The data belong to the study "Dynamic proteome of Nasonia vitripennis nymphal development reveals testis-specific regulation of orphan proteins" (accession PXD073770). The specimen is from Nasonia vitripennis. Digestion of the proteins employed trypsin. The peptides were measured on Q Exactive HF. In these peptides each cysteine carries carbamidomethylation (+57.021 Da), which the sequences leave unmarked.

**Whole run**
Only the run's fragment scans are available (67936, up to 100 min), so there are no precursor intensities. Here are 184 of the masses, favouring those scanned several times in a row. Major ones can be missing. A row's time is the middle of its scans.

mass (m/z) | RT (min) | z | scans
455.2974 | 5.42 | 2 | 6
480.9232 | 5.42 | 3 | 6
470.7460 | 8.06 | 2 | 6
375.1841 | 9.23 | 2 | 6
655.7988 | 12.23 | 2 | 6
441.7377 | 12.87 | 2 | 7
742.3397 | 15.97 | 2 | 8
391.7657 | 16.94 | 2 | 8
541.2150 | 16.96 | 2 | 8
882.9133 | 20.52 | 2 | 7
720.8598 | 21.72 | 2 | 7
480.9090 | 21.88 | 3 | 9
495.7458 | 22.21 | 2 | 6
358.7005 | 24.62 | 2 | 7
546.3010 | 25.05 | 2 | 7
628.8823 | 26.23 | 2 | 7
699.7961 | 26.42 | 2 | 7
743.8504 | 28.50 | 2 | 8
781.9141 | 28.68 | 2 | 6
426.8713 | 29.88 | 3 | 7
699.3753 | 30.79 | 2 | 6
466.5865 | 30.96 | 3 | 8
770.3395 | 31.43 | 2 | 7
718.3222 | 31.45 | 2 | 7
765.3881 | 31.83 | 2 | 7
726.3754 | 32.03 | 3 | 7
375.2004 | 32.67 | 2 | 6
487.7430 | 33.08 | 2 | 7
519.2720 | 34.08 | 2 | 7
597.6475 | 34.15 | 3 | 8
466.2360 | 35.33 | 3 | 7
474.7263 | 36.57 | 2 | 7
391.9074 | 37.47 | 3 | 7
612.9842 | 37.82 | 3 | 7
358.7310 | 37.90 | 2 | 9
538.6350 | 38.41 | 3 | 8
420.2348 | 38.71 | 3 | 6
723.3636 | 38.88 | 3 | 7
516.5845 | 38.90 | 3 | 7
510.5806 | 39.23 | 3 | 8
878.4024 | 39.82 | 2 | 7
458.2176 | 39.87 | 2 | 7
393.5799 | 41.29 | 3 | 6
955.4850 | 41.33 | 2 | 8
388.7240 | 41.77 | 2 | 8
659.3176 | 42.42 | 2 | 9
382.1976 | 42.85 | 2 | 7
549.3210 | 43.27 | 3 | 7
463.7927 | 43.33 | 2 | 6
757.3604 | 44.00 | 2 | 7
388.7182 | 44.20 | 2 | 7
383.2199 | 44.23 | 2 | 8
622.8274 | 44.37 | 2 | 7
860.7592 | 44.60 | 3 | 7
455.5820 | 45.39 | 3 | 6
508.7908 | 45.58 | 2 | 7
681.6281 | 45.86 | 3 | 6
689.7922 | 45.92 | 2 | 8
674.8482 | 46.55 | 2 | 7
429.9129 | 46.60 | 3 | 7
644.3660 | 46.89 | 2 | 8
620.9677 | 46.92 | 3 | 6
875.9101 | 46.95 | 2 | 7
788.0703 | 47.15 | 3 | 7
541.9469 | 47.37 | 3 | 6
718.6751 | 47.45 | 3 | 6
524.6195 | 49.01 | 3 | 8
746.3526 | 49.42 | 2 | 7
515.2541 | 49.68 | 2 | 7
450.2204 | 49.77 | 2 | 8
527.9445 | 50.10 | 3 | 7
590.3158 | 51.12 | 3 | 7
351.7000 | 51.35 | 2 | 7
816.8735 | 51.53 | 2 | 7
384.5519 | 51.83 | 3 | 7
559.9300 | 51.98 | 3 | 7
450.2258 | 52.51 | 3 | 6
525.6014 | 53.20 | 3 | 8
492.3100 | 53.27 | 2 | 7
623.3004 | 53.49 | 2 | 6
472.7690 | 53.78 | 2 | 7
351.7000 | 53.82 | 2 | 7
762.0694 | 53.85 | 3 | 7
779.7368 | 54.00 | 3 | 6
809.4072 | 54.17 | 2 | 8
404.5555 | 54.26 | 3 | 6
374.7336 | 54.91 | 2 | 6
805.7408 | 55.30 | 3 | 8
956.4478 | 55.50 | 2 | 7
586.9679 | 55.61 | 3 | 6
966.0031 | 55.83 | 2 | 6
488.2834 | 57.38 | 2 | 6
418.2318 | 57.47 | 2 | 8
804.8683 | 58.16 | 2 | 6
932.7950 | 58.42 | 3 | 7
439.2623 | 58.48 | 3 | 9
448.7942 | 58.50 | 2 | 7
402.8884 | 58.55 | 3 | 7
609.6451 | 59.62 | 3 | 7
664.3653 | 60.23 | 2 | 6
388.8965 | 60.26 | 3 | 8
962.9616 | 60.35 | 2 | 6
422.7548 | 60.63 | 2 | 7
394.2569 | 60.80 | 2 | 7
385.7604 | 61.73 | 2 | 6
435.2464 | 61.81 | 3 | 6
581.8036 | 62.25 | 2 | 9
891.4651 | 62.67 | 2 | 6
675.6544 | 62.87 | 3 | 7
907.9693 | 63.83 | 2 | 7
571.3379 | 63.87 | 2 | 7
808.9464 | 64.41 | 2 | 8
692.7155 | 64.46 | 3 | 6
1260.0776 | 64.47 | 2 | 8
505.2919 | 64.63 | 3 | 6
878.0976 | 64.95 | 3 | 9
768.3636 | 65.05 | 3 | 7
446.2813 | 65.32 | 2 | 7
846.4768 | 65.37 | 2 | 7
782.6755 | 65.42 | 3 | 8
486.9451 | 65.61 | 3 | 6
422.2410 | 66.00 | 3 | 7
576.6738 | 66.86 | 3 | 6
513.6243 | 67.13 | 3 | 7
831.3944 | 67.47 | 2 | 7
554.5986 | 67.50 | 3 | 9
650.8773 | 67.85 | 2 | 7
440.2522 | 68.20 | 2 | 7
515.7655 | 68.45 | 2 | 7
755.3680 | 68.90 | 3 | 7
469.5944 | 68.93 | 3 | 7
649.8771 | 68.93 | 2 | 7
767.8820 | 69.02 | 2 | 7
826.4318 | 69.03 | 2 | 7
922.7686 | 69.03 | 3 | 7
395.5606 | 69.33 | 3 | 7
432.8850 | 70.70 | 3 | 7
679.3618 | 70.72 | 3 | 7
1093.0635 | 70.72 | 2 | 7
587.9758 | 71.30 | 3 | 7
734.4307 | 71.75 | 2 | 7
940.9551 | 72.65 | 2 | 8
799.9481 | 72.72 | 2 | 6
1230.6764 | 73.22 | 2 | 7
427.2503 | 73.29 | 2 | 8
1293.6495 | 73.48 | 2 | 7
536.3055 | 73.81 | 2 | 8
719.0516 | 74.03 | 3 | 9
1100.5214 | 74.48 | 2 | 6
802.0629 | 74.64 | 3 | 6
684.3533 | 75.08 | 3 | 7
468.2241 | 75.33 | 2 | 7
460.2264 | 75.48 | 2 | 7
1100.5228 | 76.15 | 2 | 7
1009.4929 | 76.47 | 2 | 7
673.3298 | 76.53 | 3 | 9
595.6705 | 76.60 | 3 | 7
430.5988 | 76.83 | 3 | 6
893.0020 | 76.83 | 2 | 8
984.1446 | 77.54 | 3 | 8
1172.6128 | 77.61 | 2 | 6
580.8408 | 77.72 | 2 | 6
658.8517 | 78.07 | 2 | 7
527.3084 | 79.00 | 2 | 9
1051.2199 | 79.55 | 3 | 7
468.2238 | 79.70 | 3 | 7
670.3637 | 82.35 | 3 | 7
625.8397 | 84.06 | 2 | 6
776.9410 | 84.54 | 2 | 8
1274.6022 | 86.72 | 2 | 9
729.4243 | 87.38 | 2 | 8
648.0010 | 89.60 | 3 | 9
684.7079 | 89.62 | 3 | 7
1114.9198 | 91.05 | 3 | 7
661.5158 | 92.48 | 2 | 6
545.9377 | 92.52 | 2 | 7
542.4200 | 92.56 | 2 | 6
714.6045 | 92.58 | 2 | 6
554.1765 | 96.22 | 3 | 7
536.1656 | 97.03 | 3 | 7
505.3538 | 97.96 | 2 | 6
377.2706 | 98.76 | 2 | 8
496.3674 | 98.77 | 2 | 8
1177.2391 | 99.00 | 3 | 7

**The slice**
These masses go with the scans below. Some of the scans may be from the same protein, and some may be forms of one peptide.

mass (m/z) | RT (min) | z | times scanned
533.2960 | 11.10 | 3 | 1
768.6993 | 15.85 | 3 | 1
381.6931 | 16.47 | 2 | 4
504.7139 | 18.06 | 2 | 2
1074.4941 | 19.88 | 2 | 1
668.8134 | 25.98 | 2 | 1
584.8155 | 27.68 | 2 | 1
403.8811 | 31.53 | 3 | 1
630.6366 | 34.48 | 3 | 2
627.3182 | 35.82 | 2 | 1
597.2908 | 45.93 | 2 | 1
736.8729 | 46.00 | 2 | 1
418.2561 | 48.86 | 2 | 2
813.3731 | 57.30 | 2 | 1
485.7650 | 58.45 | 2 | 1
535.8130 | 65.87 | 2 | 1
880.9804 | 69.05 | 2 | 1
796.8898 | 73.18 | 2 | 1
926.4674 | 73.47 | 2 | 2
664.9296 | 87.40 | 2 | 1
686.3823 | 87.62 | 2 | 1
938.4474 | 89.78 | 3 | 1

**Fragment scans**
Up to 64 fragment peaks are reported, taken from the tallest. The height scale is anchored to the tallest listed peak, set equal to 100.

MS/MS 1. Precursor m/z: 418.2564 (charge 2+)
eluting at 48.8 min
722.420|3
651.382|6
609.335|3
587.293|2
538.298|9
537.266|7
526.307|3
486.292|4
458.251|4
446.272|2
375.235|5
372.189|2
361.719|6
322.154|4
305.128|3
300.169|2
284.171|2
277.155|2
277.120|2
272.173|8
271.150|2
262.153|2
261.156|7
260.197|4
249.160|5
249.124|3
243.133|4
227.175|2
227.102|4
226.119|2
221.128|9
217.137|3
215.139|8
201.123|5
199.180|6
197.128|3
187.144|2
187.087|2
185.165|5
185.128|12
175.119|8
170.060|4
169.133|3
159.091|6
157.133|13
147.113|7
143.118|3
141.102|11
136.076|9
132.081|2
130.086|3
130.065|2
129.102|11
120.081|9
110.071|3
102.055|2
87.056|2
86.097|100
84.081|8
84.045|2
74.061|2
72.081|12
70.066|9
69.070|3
Best candidate: IAIYLSR (confidence 99%)
From: Ryanodine receptor (A0A7M7T6K6)
Peak labels: y1 175.119 | y2 262.153 | y3 375.235 | y4 538.298 | y5 651.382 | y6 722.420 | b2 185.128 | a2 157.133 | int. LS 201.123 | int. IY-CO 249.160 | int. IY 277.155 | immonium L/I 86.097 | immonium Y 136.076

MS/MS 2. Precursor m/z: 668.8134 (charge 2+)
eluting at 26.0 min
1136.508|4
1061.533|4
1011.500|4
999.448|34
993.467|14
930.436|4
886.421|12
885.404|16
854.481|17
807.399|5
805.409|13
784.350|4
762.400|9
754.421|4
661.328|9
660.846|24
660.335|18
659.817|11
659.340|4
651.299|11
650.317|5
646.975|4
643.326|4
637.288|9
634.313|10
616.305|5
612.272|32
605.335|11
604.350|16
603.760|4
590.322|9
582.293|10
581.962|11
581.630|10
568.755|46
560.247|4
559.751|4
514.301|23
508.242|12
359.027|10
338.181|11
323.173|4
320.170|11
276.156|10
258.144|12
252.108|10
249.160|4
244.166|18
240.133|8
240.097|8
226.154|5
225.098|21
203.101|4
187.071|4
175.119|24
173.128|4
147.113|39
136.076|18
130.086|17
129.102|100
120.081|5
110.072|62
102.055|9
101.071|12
Best candidate: ISHNTFETMEK (confidence 99%)
From: Ryanodine receptor (A0A7M7T6K6)
Peak labels: y1 147.113 | y2 276.156 | y4 508.242 | y5 637.288 | y6 784.350 | y7 885.404 | y8 999.448 | y9 1136.508 | y9²⁺ 568.755 | y10²⁺ 612.272 | b3 338.181 | b8 930.436 | y1-H2O 129.102 | y1-NH3 130.086 | y2-H2O 258.144 | y9-H2O²⁺ 559.751 | y9-NH3²⁺ 560.247 | y10-NH3²⁺ 603.760 | b3-H2O 320.170 | a2 173.128 | precursor-H2O²⁺ 659.817 | int. SH 225.098 | int. HN 252.108 | immonium E 102.055 | immonium H 110.072 | immonium F 120.081

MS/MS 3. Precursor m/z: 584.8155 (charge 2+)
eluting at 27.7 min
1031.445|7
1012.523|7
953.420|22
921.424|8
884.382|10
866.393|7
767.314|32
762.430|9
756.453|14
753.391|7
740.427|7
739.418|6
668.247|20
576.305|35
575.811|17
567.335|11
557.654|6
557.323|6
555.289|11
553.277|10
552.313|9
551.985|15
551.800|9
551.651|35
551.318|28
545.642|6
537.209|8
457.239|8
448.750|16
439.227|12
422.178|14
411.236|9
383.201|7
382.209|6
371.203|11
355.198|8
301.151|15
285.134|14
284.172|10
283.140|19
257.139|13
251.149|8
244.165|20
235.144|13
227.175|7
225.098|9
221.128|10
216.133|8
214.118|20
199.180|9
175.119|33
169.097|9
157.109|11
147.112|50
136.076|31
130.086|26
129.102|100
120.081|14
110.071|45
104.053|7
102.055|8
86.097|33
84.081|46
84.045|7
Best candidate: RPECLGPALR (confidence 90%)
From: Ryanodine receptor (A0A7M7T6K6)
Peak labels: y1 175.119 | y9 1012.523 | b3 383.201 | y1-H2O 157.109 | precursor-H2O²⁺ 575.811 | precursor-NH3²⁺ 576.305 | immonium E-H2O 84.045 | immonium L/I 86.097 | immonium E 102.055
Looks chimeric with: VNSVVMDSCR, 2+, precursor 583.77. Ions: b2 214.118 | b3 301.151 | y4 537.209 | y5 668.247 | y6 767.314 | y8 953.420

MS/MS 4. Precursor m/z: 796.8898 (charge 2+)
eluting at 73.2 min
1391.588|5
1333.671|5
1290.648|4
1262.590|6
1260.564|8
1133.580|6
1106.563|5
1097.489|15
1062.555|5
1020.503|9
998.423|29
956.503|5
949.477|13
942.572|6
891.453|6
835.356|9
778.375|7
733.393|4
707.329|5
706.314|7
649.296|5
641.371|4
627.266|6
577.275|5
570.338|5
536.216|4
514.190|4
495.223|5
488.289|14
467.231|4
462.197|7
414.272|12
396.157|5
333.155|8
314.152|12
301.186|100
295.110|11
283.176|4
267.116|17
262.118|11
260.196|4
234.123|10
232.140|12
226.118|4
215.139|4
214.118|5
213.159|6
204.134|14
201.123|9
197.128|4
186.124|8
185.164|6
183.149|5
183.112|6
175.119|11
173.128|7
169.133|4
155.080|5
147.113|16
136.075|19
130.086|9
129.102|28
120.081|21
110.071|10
Best candidate: SSQNNICDFLLPGK (confidence 99%)
From: Ryanodine receptor (A0A7M7T6K6)
Peak labels: y1 147.113 | y2 204.134 | y3 301.186 | y4 414.272 | y8 949.477 | y9 1062.555 | y11 1290.648 | y1-H2O 129.102 | y1-NH3 130.086 | y2-H2O 186.124 | y3-H2O 283.176 | b5-NH3 514.190 | b6-NH3 627.266 | int. ICDF 536.216 | immonium F 120.081

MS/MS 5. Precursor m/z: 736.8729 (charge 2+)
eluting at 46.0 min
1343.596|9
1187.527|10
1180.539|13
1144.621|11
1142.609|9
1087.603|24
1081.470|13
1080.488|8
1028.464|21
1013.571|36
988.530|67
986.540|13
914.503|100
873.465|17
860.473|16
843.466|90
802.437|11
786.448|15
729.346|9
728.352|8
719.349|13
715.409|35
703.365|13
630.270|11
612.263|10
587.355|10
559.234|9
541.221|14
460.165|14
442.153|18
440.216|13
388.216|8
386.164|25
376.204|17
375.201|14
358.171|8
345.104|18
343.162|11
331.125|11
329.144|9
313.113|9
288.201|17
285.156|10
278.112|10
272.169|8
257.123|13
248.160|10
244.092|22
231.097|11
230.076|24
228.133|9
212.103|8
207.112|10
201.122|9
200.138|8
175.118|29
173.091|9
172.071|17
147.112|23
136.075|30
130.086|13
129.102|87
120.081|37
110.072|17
Best candidate: GGDTEVAGAGAAVELR (confidence 99%)
From: Ryanodine receptor (A0A7M7T6K6)
Peak labels: y1 175.118 | y2 288.201 | y5 587.355 | y7 715.409 | y8 786.448 | y9 843.466 | y10 914.503 | y11 1013.571 | y12 1142.609 | b3 230.076 | b4 331.125 | b5 460.165 | b6 559.234 | b7 630.270 | b4-H2O 313.113 | b5-H2O 442.153 | b6-H2O 541.221 | b7-H2O 612.263 | precursor-NH3²⁺ 728.352 | int. VAG 228.133
Looks chimeric with: AANEVGAAETEAVLK, 2+, precursor 736.88. Ions: y1 147.112 | b3 257.123 | b4 386.164 | y8 860.473 | y10 988.530 | y11 1087.603

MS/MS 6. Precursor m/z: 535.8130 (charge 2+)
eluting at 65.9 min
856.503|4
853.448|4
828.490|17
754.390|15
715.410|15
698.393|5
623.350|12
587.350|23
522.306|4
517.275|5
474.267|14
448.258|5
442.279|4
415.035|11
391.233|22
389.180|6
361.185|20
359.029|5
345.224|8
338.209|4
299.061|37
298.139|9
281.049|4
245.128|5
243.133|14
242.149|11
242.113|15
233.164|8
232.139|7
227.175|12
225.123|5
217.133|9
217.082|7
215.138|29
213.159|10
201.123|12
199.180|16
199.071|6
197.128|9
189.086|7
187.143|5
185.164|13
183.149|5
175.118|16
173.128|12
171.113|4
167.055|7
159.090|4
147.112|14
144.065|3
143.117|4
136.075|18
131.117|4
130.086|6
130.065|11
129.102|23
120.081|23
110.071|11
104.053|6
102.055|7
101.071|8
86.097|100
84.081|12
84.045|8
Best candidate: EILQIELGR (confidence 99%)
From: Ryanodine receptor (A0A7M7T6K6)
Peak labels: y1 175.118 | y2 232.139 | y3 345.224 | y4 474.267 | y5 587.350 | y6 715.410 | y7 828.490 | b2 243.133 | b2-H2O 225.123 | b3-H2O 338.209 | a1 102.055 | a2 215.138 | immonium E-H2O 84.045 | immonium L/I 86.097 | immonium Q 101.071

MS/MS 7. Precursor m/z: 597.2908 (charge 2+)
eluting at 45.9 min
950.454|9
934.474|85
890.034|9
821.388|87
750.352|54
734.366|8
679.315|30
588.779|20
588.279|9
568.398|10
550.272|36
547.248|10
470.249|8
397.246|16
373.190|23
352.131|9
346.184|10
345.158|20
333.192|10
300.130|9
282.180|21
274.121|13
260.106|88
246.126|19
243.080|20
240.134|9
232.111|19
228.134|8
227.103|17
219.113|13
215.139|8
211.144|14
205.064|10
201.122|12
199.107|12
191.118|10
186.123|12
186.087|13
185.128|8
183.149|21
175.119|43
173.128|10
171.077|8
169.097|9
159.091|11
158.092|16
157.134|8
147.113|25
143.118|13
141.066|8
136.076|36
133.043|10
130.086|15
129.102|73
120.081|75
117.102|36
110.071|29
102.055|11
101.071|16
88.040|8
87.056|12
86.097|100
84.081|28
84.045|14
Best candidate: VCLAAEGFGNR (confidence 99%)
From: Ryanodine receptor (A0A7M7T6K6)
Peak labels: y1 175.119 | y3 346.184 | y5 550.272 | y6 679.315 | y7 750.352 | y8 821.388 | y9 934.474 | b2 260.106 | b3 373.190 | y1-NH3 158.092 | a2 232.111 | precursor-H2O²⁺ 588.279 | precursor-NH3²⁺ 588.779 | int. LA-CO 157.134 | int. LA 185.128 | int. CL-CO 246.126 | int. CL 274.121 | int. CLA 345.158 | immonium E-H2O 84.045 | immonium L/I 86.097 | immonium N 87.056 | immonium E 102.055 | immonium F 120.081 | immonium C(cam) 133.043

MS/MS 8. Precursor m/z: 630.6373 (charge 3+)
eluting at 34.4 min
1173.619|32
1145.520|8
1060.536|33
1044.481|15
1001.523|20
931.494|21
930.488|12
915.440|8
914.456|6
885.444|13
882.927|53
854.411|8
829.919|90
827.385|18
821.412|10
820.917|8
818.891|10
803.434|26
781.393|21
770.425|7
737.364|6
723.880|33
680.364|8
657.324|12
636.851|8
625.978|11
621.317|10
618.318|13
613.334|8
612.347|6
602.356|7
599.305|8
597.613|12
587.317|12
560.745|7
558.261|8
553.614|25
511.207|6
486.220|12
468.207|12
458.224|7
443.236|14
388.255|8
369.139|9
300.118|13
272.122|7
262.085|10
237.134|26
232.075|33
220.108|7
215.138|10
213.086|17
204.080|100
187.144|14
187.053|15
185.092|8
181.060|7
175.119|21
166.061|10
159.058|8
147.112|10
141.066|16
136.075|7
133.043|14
Best candidate: CAPDSSVIEQGKNESLR (confidence 99%)
From: Ryanodine receptor (A0A7M7T6K6)
Peak labels: y1 175.119 | y5 618.318 | y7 803.434 | y8 931.494 | y9 1060.536 | y10 1173.619 | y10²⁺ 587.317 | y11²⁺ 636.851 | y12²⁺ 680.364 | y13²⁺ 723.880 | y14²⁺ 781.393 | y15²⁺ 829.919 | y15³⁺ 553.614 | b2 232.075 | y15-H2O²⁺ 820.917 | y15-NH3²⁺ 821.412 | a1 133.043 | a2 204.080 | int. PD-CO 185.092 | int. PD 213.086 | int. PDS 300.118 | int. PDSSV 486.220 | int. PDSSVI 599.305

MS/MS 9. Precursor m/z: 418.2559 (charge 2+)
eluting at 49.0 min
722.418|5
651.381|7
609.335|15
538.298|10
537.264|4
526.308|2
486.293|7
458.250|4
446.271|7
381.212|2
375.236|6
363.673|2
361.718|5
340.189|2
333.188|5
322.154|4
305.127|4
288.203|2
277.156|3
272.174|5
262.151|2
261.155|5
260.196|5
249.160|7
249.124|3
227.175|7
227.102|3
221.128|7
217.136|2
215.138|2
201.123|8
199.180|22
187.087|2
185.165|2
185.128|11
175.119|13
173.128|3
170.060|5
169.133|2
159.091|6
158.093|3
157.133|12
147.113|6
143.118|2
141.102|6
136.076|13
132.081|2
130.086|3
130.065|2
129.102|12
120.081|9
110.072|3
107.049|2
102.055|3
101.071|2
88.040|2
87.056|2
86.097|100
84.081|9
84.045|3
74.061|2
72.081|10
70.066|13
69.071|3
The same precursor as scan 1 and at about the same time. Recurring here: that scan's b2, y1, y2, y3, y4, y5 and y6.
Best candidate: IAIYLSR (confidence 75%) or LLYLSAR (confidence 25%)
The evidence is split between these peptides.
From: Ryanodine receptor (A0A7M7T6K6), if the peptide is right
Peak labels, assuming the first: y1 175.119 | y2 262.151 | y3 375.236 | y4 538.298 | y5 651.381 | y6 722.418 | y6²⁺ 361.718 | b2 185.128 | y1-NH3 158.093 | a2 157.133 | int. LS-CO 173.128 | int. LS 201.123 | int. IY-CO 249.160 | int. IY 277.156 | immonium L/I 86.097 | immonium Y 136.076

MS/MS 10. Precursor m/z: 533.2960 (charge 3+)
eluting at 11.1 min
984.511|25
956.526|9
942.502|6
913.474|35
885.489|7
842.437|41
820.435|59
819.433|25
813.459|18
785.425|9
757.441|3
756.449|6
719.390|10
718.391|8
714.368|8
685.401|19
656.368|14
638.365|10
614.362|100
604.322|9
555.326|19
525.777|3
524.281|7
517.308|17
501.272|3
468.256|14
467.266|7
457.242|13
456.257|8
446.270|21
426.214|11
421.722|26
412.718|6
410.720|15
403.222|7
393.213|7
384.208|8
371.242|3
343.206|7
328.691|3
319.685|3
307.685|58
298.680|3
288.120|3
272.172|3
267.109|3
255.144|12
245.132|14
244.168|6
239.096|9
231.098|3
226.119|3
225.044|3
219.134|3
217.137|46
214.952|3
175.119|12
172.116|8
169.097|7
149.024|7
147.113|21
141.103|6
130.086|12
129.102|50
Best candidate: RPTTVTEGAAPAGGGKK (confidence 99%)
From: Ryanodine receptor (A0A7M7T6K6)
Peak labels: y1 147.113 | y5 446.270 | y6 517.308 | y7 614.362 | y7²⁺ 307.685 | y8 685.401 | y8²⁺ 343.206 | y10 813.459 | y11 942.502 | b4 456.257 | b5 555.326 | b6 656.368 | b6²⁺ 328.691 | b7 785.425 | b7²⁺ 393.213 | b8 842.437 | b8²⁺ 421.722 | b9 913.474 | b9²⁺ 457.242 | b10 984.511 | y1-H2O 129.102 | y1-NH3 130.086 | y4-H2O 371.242 | b6-H2O 638.365 | b6-H2O²⁺ 319.685 | b7-H2O²⁺ 384.208 | b8-H2O²⁺ 412.718 | int. AP-CO 141.103 | int. AP 169.097 | int. PAG 226.119 | int. TE 231.098 | int. TEG 288.120 | int. TTVT 403.222 | int. PAGGGK 468.256

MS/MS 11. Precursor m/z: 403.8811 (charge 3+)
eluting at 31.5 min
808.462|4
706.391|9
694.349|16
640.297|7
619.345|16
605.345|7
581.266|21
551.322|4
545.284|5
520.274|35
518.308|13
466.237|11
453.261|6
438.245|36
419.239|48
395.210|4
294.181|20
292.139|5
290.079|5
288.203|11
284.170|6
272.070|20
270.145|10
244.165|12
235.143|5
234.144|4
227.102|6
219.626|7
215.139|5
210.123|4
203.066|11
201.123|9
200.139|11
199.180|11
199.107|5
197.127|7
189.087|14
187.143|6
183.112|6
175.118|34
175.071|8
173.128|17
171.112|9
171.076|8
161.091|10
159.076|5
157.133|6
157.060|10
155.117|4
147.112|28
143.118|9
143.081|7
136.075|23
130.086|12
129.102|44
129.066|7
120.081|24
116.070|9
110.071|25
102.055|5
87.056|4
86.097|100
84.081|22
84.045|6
Best candidate: SDTPSGLIPGHK via the M+1 peak (confidence 99%)
From: Ryanodine receptor (A0A7M7T6K6)
Peak labels: y1 147.112 | y2 284.170 | y4 438.245 | y4²⁺ 219.626 | y5 551.322 | y8 808.462 | y9²⁺ 453.261 | b2 203.066 | y1-H2O 129.102 | y1-NH3 130.086 | b7-H2O 640.297 | a2 175.071 | int. PGH 292.139 | immonium K-NH3 84.081 | immonium L/I 86.097 | immonium H 110.071

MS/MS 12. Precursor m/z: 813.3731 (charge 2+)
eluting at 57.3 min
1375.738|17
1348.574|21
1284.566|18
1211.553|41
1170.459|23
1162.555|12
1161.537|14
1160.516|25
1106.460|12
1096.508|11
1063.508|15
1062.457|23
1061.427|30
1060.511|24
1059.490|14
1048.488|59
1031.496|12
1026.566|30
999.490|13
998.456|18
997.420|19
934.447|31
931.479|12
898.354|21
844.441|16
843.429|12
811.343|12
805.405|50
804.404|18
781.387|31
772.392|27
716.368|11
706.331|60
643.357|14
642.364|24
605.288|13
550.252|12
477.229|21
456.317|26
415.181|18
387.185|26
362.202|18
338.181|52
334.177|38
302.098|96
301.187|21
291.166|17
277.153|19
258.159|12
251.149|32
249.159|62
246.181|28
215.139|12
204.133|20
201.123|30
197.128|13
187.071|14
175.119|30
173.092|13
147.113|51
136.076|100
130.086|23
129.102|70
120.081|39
Best candidate: ADDLYNEVTQDASGK (confidence 90%)
From: Ryanodine receptor (A0A7M7T6K6)
Peak labels: y1 147.113 | y2 204.133 | y3 291.166 | y4 362.202 | y5 477.229 | y6 605.288 | y7 706.331 | y8 805.405 | y9 934.447 | y10 1048.488 | y11 1211.553 | b2 187.071 | b3 302.098 | b4 415.181 | y1-H2O 129.102 | y1-NH3 130.086 | a4 387.185 | immonium Y 136.076

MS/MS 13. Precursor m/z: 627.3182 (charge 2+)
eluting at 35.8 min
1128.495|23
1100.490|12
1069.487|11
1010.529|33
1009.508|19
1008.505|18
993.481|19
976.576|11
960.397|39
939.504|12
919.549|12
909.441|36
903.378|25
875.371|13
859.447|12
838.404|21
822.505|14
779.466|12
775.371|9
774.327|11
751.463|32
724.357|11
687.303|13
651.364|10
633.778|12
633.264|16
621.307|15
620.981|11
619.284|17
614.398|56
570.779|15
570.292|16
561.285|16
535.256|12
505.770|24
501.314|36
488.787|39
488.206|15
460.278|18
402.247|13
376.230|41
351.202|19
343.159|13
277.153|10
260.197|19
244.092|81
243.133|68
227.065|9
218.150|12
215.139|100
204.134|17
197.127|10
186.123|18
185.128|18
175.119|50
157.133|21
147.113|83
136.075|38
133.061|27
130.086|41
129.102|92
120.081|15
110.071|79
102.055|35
Best candidate: LADNAHDIWAK (confidence 90%)
From: Ryanodine receptor (A0A7M7T6K6)
Peak labels: y1 147.113 | y2 218.150 | y9²⁺ 535.256 | y10²⁺ 570.779 | b2 185.128 | y1-H2O 129.102 | y1-NH3 130.086 | a2 157.133 | immonium H 110.071
Looks chimeric with: DQVANSSFVER, 2+, precursor 626.30. Ions: y1 175.119 | b2 244.092 | b3 343.159 | y6 724.357 | y7 838.404 | y8 909.441 | y9 1008.505

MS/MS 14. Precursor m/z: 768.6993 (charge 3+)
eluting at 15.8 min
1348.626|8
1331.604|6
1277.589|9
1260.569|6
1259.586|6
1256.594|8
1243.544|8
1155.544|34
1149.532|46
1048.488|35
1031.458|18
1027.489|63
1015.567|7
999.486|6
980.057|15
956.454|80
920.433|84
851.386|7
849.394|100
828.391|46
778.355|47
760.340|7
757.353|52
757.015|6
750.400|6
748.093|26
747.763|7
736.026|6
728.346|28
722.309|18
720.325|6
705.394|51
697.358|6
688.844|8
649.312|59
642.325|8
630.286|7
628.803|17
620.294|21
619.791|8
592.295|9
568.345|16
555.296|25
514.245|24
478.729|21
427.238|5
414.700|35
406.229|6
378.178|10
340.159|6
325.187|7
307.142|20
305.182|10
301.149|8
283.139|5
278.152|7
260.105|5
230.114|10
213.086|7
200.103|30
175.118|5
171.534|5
Best candidate: RAQAQSDAQAQTQAAEGGETSAK (confidence 99%)
From: Ryanodine receptor (A0A7M7T6K6)
Peak labels: y3 305.182 | y4 406.229 | y6 592.295 | y7 649.312 | y8 778.355 | y9 849.394 | y10 920.433 | y11 1048.488 | y12 1149.532 | y13 1277.589 | y14 1348.626 | b4 427.238 | b5 555.296 | b5²⁺ 278.152 | b6 642.325 | b7 757.353 | b8 828.391 | b8²⁺ 414.700 | b9 956.454 | b9²⁺ 478.729 | b10 1027.489 | b10²⁺ 514.245 | b11 1155.544 | b12 1256.594 | b12²⁺ 628.803 | b14²⁺ 728.346 | y8-H2O 760.340 | y11-NH3 1031.458 | y13-H2O 1259.586 | y13-NH3 1260.569 | y13-H2O²⁺ 630.286 | y14-NH3 1331.604 | b12-H2O²⁺ 619.791 | b12-NH3²⁺ 620.294 | a10 999.486 | int. AQ 200.103 | int. QT 230.114 | int. AQT-H2O 283.139 | int. AQT 301.149

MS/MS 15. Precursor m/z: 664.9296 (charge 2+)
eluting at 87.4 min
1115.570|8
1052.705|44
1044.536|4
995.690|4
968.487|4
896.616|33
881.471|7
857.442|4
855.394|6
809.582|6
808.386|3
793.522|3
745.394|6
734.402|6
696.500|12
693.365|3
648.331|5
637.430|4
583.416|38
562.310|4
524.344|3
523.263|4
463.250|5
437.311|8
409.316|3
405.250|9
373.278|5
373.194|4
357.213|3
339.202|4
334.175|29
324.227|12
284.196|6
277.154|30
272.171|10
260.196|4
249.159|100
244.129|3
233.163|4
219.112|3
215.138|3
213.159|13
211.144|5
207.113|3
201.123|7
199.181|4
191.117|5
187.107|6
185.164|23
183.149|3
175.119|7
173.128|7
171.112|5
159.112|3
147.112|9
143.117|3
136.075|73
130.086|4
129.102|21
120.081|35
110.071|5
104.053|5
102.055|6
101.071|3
Best candidate: YIGVSILPLLIK (confidence 99%)
From: Ryanodine receptor (A0A7M7T6K6)
Peak labels: y1 147.112 | y2 260.196 | y3 373.278 | y5 583.416 | y6 696.500 | y7 809.582 | y8 896.616 | y9 995.690 | y10 1052.705 | b2 277.154 | b3 334.175 | y1-H2O 129.102 | y1-NH3 130.086 | a2 249.159 | int. IG-CO 143.117 | int. VS-CO 159.112 | int. IG 171.112 | int. SI-CO 173.128 | int. LP-CO 183.149 | int. VS 187.107 | int. SI 201.123 | int. LP 211.144 | int. GVS 244.129 | int. ILP 324.227 | int. IGVS 357.213 | int. ILPL 437.311 | immonium Y 136.075

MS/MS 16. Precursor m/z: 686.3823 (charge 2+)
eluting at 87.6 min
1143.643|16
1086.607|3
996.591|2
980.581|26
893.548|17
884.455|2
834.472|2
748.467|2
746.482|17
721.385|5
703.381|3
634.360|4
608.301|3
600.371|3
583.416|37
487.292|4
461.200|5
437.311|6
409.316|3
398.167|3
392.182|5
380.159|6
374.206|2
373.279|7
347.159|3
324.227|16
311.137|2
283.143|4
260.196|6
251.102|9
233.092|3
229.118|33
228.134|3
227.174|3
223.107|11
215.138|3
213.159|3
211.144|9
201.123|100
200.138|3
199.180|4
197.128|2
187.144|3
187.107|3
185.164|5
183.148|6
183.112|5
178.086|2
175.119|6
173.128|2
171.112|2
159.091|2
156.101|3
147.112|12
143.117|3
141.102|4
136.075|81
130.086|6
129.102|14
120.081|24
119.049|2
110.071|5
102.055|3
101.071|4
Best candidate: DIYSFYPLLIK (confidence 99%)
From: Ryanodine receptor (A0A7M7T6K6)
Peak labels: y1 147.112 | y2 260.196 | y3 373.279 | y5 583.416 | y6 746.482 | y7 893.548 | y8 980.581 | y9 1143.643 | b2 229.118 | b3 392.182 | y1-H2O 129.102 | y1-NH3 130.086 | b4-H2O 461.200 | a2 201.123 | int. PL-CO 183.148 | int. LL-CO 199.180 | int. PL 211.144 | int. YS-CO 223.107 | int. LL 227.174 | int. YS-H2O 233.092 | int. YS 251.102 | int. FY-CO 283.143 | int. FY 311.137 | int. PLL 324.227 | int. YPL 374.206 | int. YSF-H2O 380.159 | int. YSF 398.167 | int. PLLI 437.311 | int. YPLL 487.292 | immonium F 120.081 | immonium Y 136.075

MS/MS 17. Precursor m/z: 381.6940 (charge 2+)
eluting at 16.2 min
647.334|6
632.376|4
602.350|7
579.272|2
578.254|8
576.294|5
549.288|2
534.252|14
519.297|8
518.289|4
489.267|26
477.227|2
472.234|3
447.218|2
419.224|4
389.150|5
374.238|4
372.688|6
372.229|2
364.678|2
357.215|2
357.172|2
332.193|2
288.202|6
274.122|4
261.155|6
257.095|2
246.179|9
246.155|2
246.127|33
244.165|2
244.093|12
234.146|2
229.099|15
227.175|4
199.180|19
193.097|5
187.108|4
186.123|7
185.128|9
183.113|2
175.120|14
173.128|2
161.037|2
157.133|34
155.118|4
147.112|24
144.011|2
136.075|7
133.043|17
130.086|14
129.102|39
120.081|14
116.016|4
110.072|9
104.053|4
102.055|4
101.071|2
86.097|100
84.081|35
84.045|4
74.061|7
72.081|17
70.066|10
Best candidate: AIMDANK (confidence 99%)
From: Ryanodine receptor (A0A7M7T6K6)
Peak labels: y1 147.112 | y2 261.155 | y3 332.193 | y4 447.218 | y5 578.254 | b2 185.128 | y1-H2O 129.102 | y1-NH3 130.086 | a2 157.133 | precursor-H2O²⁺ 372.688 | immonium K-NH3 84.081 | immonium L/I 86.097 | immonium M 104.053

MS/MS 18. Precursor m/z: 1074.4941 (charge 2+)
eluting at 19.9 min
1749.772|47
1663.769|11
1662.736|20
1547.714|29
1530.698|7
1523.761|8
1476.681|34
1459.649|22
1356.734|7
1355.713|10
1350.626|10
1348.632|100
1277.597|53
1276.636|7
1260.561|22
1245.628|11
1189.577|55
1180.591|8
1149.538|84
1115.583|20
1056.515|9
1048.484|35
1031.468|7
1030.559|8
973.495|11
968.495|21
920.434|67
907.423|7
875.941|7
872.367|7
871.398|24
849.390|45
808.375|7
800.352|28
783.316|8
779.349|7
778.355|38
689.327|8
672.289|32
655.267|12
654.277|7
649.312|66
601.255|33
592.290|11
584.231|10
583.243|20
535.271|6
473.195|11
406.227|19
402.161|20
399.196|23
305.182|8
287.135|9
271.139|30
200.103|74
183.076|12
Compared with scan 14, this peptide measures about 156.10 Da lighter. The peaks in common include scan 14's y7, y8, y9, y10, y11, y12, y13 and y14. Shifted by that mass: that scan's b4 to 271.139 (b3 here), b5 to 399.196 (b4 here), b7 to 601.255 (b6 here), b8 to 672.289 (b7 here), b9 to 800.352 (b8 here).
Best candidate: AQAQSDAQAQTQAAEGGETSAK (confidence 99%)
From: Ryanodine receptor (A0A7M7T6K6)
Peak labels: y3 305.182 | y4 406.227 | y5 535.271 | y6 592.290 | y7 649.312 | y8 778.355 | y9 849.390 | y10 920.434 | y11 1048.484 | y12 1149.538 | y13 1277.597 | y14 1348.632 | y15 1476.681 | y16 1547.714 | y17 1662.736 | y18 1749.772 | b2 200.103 | b3 271.139 | b4 399.196 | b6 601.255 | b7 672.289 | b8 800.352 | b9 871.398 | y11-NH3 1031.468 | y13-NH3 1260.561 | y15-NH3 1459.649 | y16-NH3 1530.698 | b2-NH3 183.076 | b6-H2O 583.243 | b6-NH3 584.231 | b7-H2O 654.277 | b7-NH3 655.267 | b8-NH3 783.316 | int. AQS 287.135 | int. AQSD 402.161

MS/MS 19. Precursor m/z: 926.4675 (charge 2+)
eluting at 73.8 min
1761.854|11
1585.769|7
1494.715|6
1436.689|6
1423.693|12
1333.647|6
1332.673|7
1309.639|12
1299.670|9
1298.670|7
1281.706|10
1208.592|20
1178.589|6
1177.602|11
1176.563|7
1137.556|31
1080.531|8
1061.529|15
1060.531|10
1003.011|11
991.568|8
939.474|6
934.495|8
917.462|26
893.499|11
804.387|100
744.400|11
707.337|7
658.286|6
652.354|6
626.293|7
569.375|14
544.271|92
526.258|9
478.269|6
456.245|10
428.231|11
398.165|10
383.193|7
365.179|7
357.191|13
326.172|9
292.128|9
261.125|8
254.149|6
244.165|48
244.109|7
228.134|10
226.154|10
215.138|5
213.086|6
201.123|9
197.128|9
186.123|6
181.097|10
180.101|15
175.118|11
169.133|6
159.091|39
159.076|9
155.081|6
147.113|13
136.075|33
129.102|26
Best candidate: IGWANTAGYIPYPGGGEK via the M+1 peak (confidence 90%)
From: Ryanodine receptor (A0A7M7T6K6)
Peak labels: y1 147.113 | y6 544.271 | y7 707.337 | y8 804.387 | y9 917.462 | y10 1080.531 | y11 1137.556 | y12 1208.592 | y13 1309.639 | y14 1423.693 | y15 1494.715 | b3 357.191 | b4 428.231 | y1-H2O 129.102 | y6-H2O 526.258 | b6-NH3 626.293 | int. PG 155.081 | int. GW 244.109 | int. PY 261.125 | int. AGY 292.128 | int. PGGGE 398.165 | immonium Y 136.075 | immonium W 159.091

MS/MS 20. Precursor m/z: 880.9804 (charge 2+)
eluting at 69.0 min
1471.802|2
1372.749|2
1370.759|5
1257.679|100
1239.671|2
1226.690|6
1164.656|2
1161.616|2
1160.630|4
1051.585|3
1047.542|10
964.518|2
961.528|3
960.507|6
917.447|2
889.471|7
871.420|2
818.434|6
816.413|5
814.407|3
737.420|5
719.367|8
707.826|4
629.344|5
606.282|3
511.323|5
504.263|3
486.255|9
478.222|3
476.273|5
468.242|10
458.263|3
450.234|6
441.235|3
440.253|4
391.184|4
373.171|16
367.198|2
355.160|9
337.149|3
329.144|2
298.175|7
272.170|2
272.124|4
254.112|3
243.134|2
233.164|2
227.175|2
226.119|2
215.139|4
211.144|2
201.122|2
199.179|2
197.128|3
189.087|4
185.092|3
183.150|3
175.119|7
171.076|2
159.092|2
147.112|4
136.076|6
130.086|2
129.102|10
Best candidate: TSTTLPLSAAVLQSSER (confidence 90%)
From: Ryanodine receptor (A0A7M7T6K6)
Peak labels: y1 175.119 | y4 478.222 | y5 606.282 | y6 719.367 | y7 818.434 | y8 889.471 | y9 960.507 | y10 1047.542 | y11 1160.630 | y12 1257.679 | y12²⁺ 629.344 | y14 1471.802 | b2 189.087 | b4 391.184 | b5 504.263 | b14 1370.759 | y12-H2O 1239.671 | b2-H2O 171.076 | b3-H2O 272.124 | b4-H2O 373.171 | b5-H2O 486.255 | a5 476.273 | int. LP-CO 183.150 | int. TL-H2O 197.128 | int. LS 201.122 | int. LP 211.144 | int. TL 215.139 | int. PLS 298.175 | int. PLSAA 440.253

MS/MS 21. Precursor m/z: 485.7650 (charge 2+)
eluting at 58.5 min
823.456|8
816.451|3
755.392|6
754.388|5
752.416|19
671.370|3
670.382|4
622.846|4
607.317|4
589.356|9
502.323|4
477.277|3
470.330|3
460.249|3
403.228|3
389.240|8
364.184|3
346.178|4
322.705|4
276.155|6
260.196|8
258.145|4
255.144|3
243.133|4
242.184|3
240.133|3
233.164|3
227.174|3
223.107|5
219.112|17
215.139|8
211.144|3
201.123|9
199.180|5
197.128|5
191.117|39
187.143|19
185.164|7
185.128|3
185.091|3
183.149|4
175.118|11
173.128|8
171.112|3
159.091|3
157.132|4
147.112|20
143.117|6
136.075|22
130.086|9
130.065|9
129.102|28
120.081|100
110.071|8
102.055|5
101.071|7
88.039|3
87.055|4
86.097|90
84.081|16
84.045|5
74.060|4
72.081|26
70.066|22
Best candidate: FAYSLLEK (confidence 99%)
From: Ryanodine receptor (A0A7M7T6K6)
Peak labels: y1 147.112 | y2 276.155 | y3 389.240 | y4 502.323 | y5 589.356 | y6 752.416 | y7 823.456 | b2 219.112 | y1-H2O 129.102 | y1-NH3 130.086 | y2-H2O 258.145 | y7-H2O²⁺ 403.228 | a2 191.117 | int. SL-CO 173.128 | int. LL-CO 199.180 | int. SL 201.123 | int. LE-CO 215.139 | int. LL 227.174 | int. LE 243.133 | int. YSL-H2O 346.178 | int. YSL 364.184 | immonium E-H2O 84.045 | immonium K-NH3 84.081 | immonium L/I 86.097 | immonium E 102.055 | immonium F 120.081 | immonium Y 136.075

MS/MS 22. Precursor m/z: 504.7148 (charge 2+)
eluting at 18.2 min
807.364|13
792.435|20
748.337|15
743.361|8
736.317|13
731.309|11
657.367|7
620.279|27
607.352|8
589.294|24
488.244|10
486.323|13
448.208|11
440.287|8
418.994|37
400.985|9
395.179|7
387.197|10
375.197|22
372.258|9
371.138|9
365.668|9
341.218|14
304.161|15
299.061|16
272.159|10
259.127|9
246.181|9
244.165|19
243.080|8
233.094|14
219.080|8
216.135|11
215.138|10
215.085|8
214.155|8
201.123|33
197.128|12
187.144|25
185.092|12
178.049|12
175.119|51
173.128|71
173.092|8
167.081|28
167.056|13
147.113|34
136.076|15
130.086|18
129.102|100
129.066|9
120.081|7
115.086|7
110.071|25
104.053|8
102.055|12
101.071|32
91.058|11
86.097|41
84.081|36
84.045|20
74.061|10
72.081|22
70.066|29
Best candidate: EMQNMAER (confidence 90%)
From: Ryanodine receptor (A0A7M7T6K6)
Peak labels: y1 175.119 | y2 304.161 | y3 375.197 | y5 620.279 | y6 748.337 | y6-NH3 731.309 | y6-H2O²⁺ 365.668 | b2-H2O 243.080 | b3-H2O 371.138 | a1 102.055 | a2 233.094 | immonium E-H2O 84.045 | immonium Q 101.071 | immonium M 104.053

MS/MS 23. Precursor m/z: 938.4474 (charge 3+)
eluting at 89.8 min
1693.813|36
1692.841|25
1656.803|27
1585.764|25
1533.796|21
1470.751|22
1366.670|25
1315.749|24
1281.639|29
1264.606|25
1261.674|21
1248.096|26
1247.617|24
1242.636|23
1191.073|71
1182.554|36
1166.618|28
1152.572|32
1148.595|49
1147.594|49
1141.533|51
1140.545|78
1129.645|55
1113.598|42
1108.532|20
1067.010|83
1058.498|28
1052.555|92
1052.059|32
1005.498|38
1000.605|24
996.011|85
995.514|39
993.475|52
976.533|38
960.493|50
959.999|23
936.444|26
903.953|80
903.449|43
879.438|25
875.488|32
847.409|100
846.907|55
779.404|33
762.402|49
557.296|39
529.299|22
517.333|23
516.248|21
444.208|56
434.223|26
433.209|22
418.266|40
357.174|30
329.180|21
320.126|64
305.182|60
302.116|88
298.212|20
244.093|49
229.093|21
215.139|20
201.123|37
Best candidate: TSMLTFFNNTADDLEHTITNLETGK (confidence 99%)
From: Ryanodine receptor (A0A7M7T6K6)
Peak labels: y3 305.182 | y4 434.223 | y7 762.402 | y8 875.488 | y9 976.533 | y10 1113.598 | y10²⁺ 557.296 | y11 1242.636 | y13 1470.751 | y14 1585.764 | y15 1656.803 | y16²⁺ 879.438 | y17²⁺ 936.444 | y18²⁺ 993.475 | y19²⁺ 1067.010 | y20²⁺ 1140.545 | y21²⁺ 1191.073 | y22²⁺ 1247.617 | b3 320.126 | b4 433.209 | y5-H2O 529.299 | y19-NH3²⁺ 1058.498 | y21-NH3²⁺ 1182.554 | b3-H2O 302.116 | b5-H2O 516.248 | int. LT 215.139 | int. NN 229.093 | int. ITN 329.180
Looks chimeric with: LASIHADAPEFVDMSVEQEILVTGIK, 3+, precursor 938.15. Ions: y4 418.266 | y5 517.333 | b8 779.404 | y9 1000.605 | b10 1005.498 | y10 1129.645 | b11 1152.572 | y12 1315.749 | b13 1366.670

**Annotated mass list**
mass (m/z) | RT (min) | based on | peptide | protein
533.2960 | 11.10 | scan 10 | RPTTVTEGAAPAGGGKK | Ryanodine receptor (A0A7M7T6K6)
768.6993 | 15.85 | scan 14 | RAQAQSDAQAQTQAAEGGETSAK | Ryanodine receptor (A0A7M7T6K6)
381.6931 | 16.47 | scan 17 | AIMDANK | Ryanodine receptor (A0A7M7T6K6)
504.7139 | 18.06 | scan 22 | EMQNMAER | Ryanodine receptor (A0A7M7T6K6)
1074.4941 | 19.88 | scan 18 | AQAQSDAQAQTQAAEGGETSAK | Ryanodine receptor (A0A7M7T6K6)
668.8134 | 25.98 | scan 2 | ISHNTFETMEK | Ryanodine receptor (A0A7M7T6K6)
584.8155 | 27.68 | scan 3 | RPECLGPALR | Ryanodine receptor (A0A7M7T6K6)
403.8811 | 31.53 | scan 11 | SDTPSGLIPGHK via the M+1 peak | Ryanodine receptor (A0A7M7T6K6)
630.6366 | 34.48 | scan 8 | CAPDSSVIEQGKNESLR | Ryanodine receptor (A0A7M7T6K6)
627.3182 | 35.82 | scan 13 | LADNAHDIWAK | Ryanodine receptor (A0A7M7T6K6)
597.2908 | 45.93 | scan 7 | VCLAAEGFGNR | Ryanodine receptor (A0A7M7T6K6)
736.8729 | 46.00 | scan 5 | GGDTEVAGAGAAVELR | Ryanodine receptor (A0A7M7T6K6)
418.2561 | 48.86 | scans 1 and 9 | IAIYLSR | Ryanodine receptor (A0A7M7T6K6)
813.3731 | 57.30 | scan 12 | ADDLYNEVTQDASGK | Ryanodine receptor (A0A7M7T6K6)
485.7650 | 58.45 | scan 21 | FAYSLLEK | Ryanodine receptor (A0A7M7T6K6)
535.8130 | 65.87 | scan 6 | EILQIELGR | Ryanodine receptor (A0A7M7T6K6)
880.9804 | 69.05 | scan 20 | TSTTLPLSAAVLQSSER | Ryanodine receptor (A0A7M7T6K6)
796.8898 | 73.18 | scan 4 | SSQNNICDFLLPGK | Ryanodine receptor (A0A7M7T6K6)
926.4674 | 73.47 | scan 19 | IGWANTAGYIPYPGGGEK via the M+1 peak | Ryanodine receptor (A0A7M7T6K6)
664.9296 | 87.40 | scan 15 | YIGVSILPLLIK | Ryanodine receptor (A0A7M7T6K6)
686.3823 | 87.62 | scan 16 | DIYSFYPLLIK | Ryanodine receptor (A0A7M7T6K6)
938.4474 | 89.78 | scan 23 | TSMLTFFNNTADDLEHTITNLETGK | Ryanodine receptor (A0A7M7T6K6)

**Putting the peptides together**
- Scans 1, 2, 3, 4, 5, 6, 7, 8, 10, 11, 12, 13, 14, 15, 16, 17, 18, 19, 20, 21, 22 and 23: 22 peptides of Ryanodine receptor (A0A7M7T6K6). These scans cover residues 33-43, 619-632, 686-703, 1278-1288, 1666-1680, 1732-1757, 2348-2370, 2451-2457, 2513-2522, 2531-2537, 2594-2610, 2646-2657, 2711-2722, 3031-3049, 3104-3127, 3255-3279, 3574-3584 and 3647-3663 of its 5176 residues. Scan 9 may belong here too.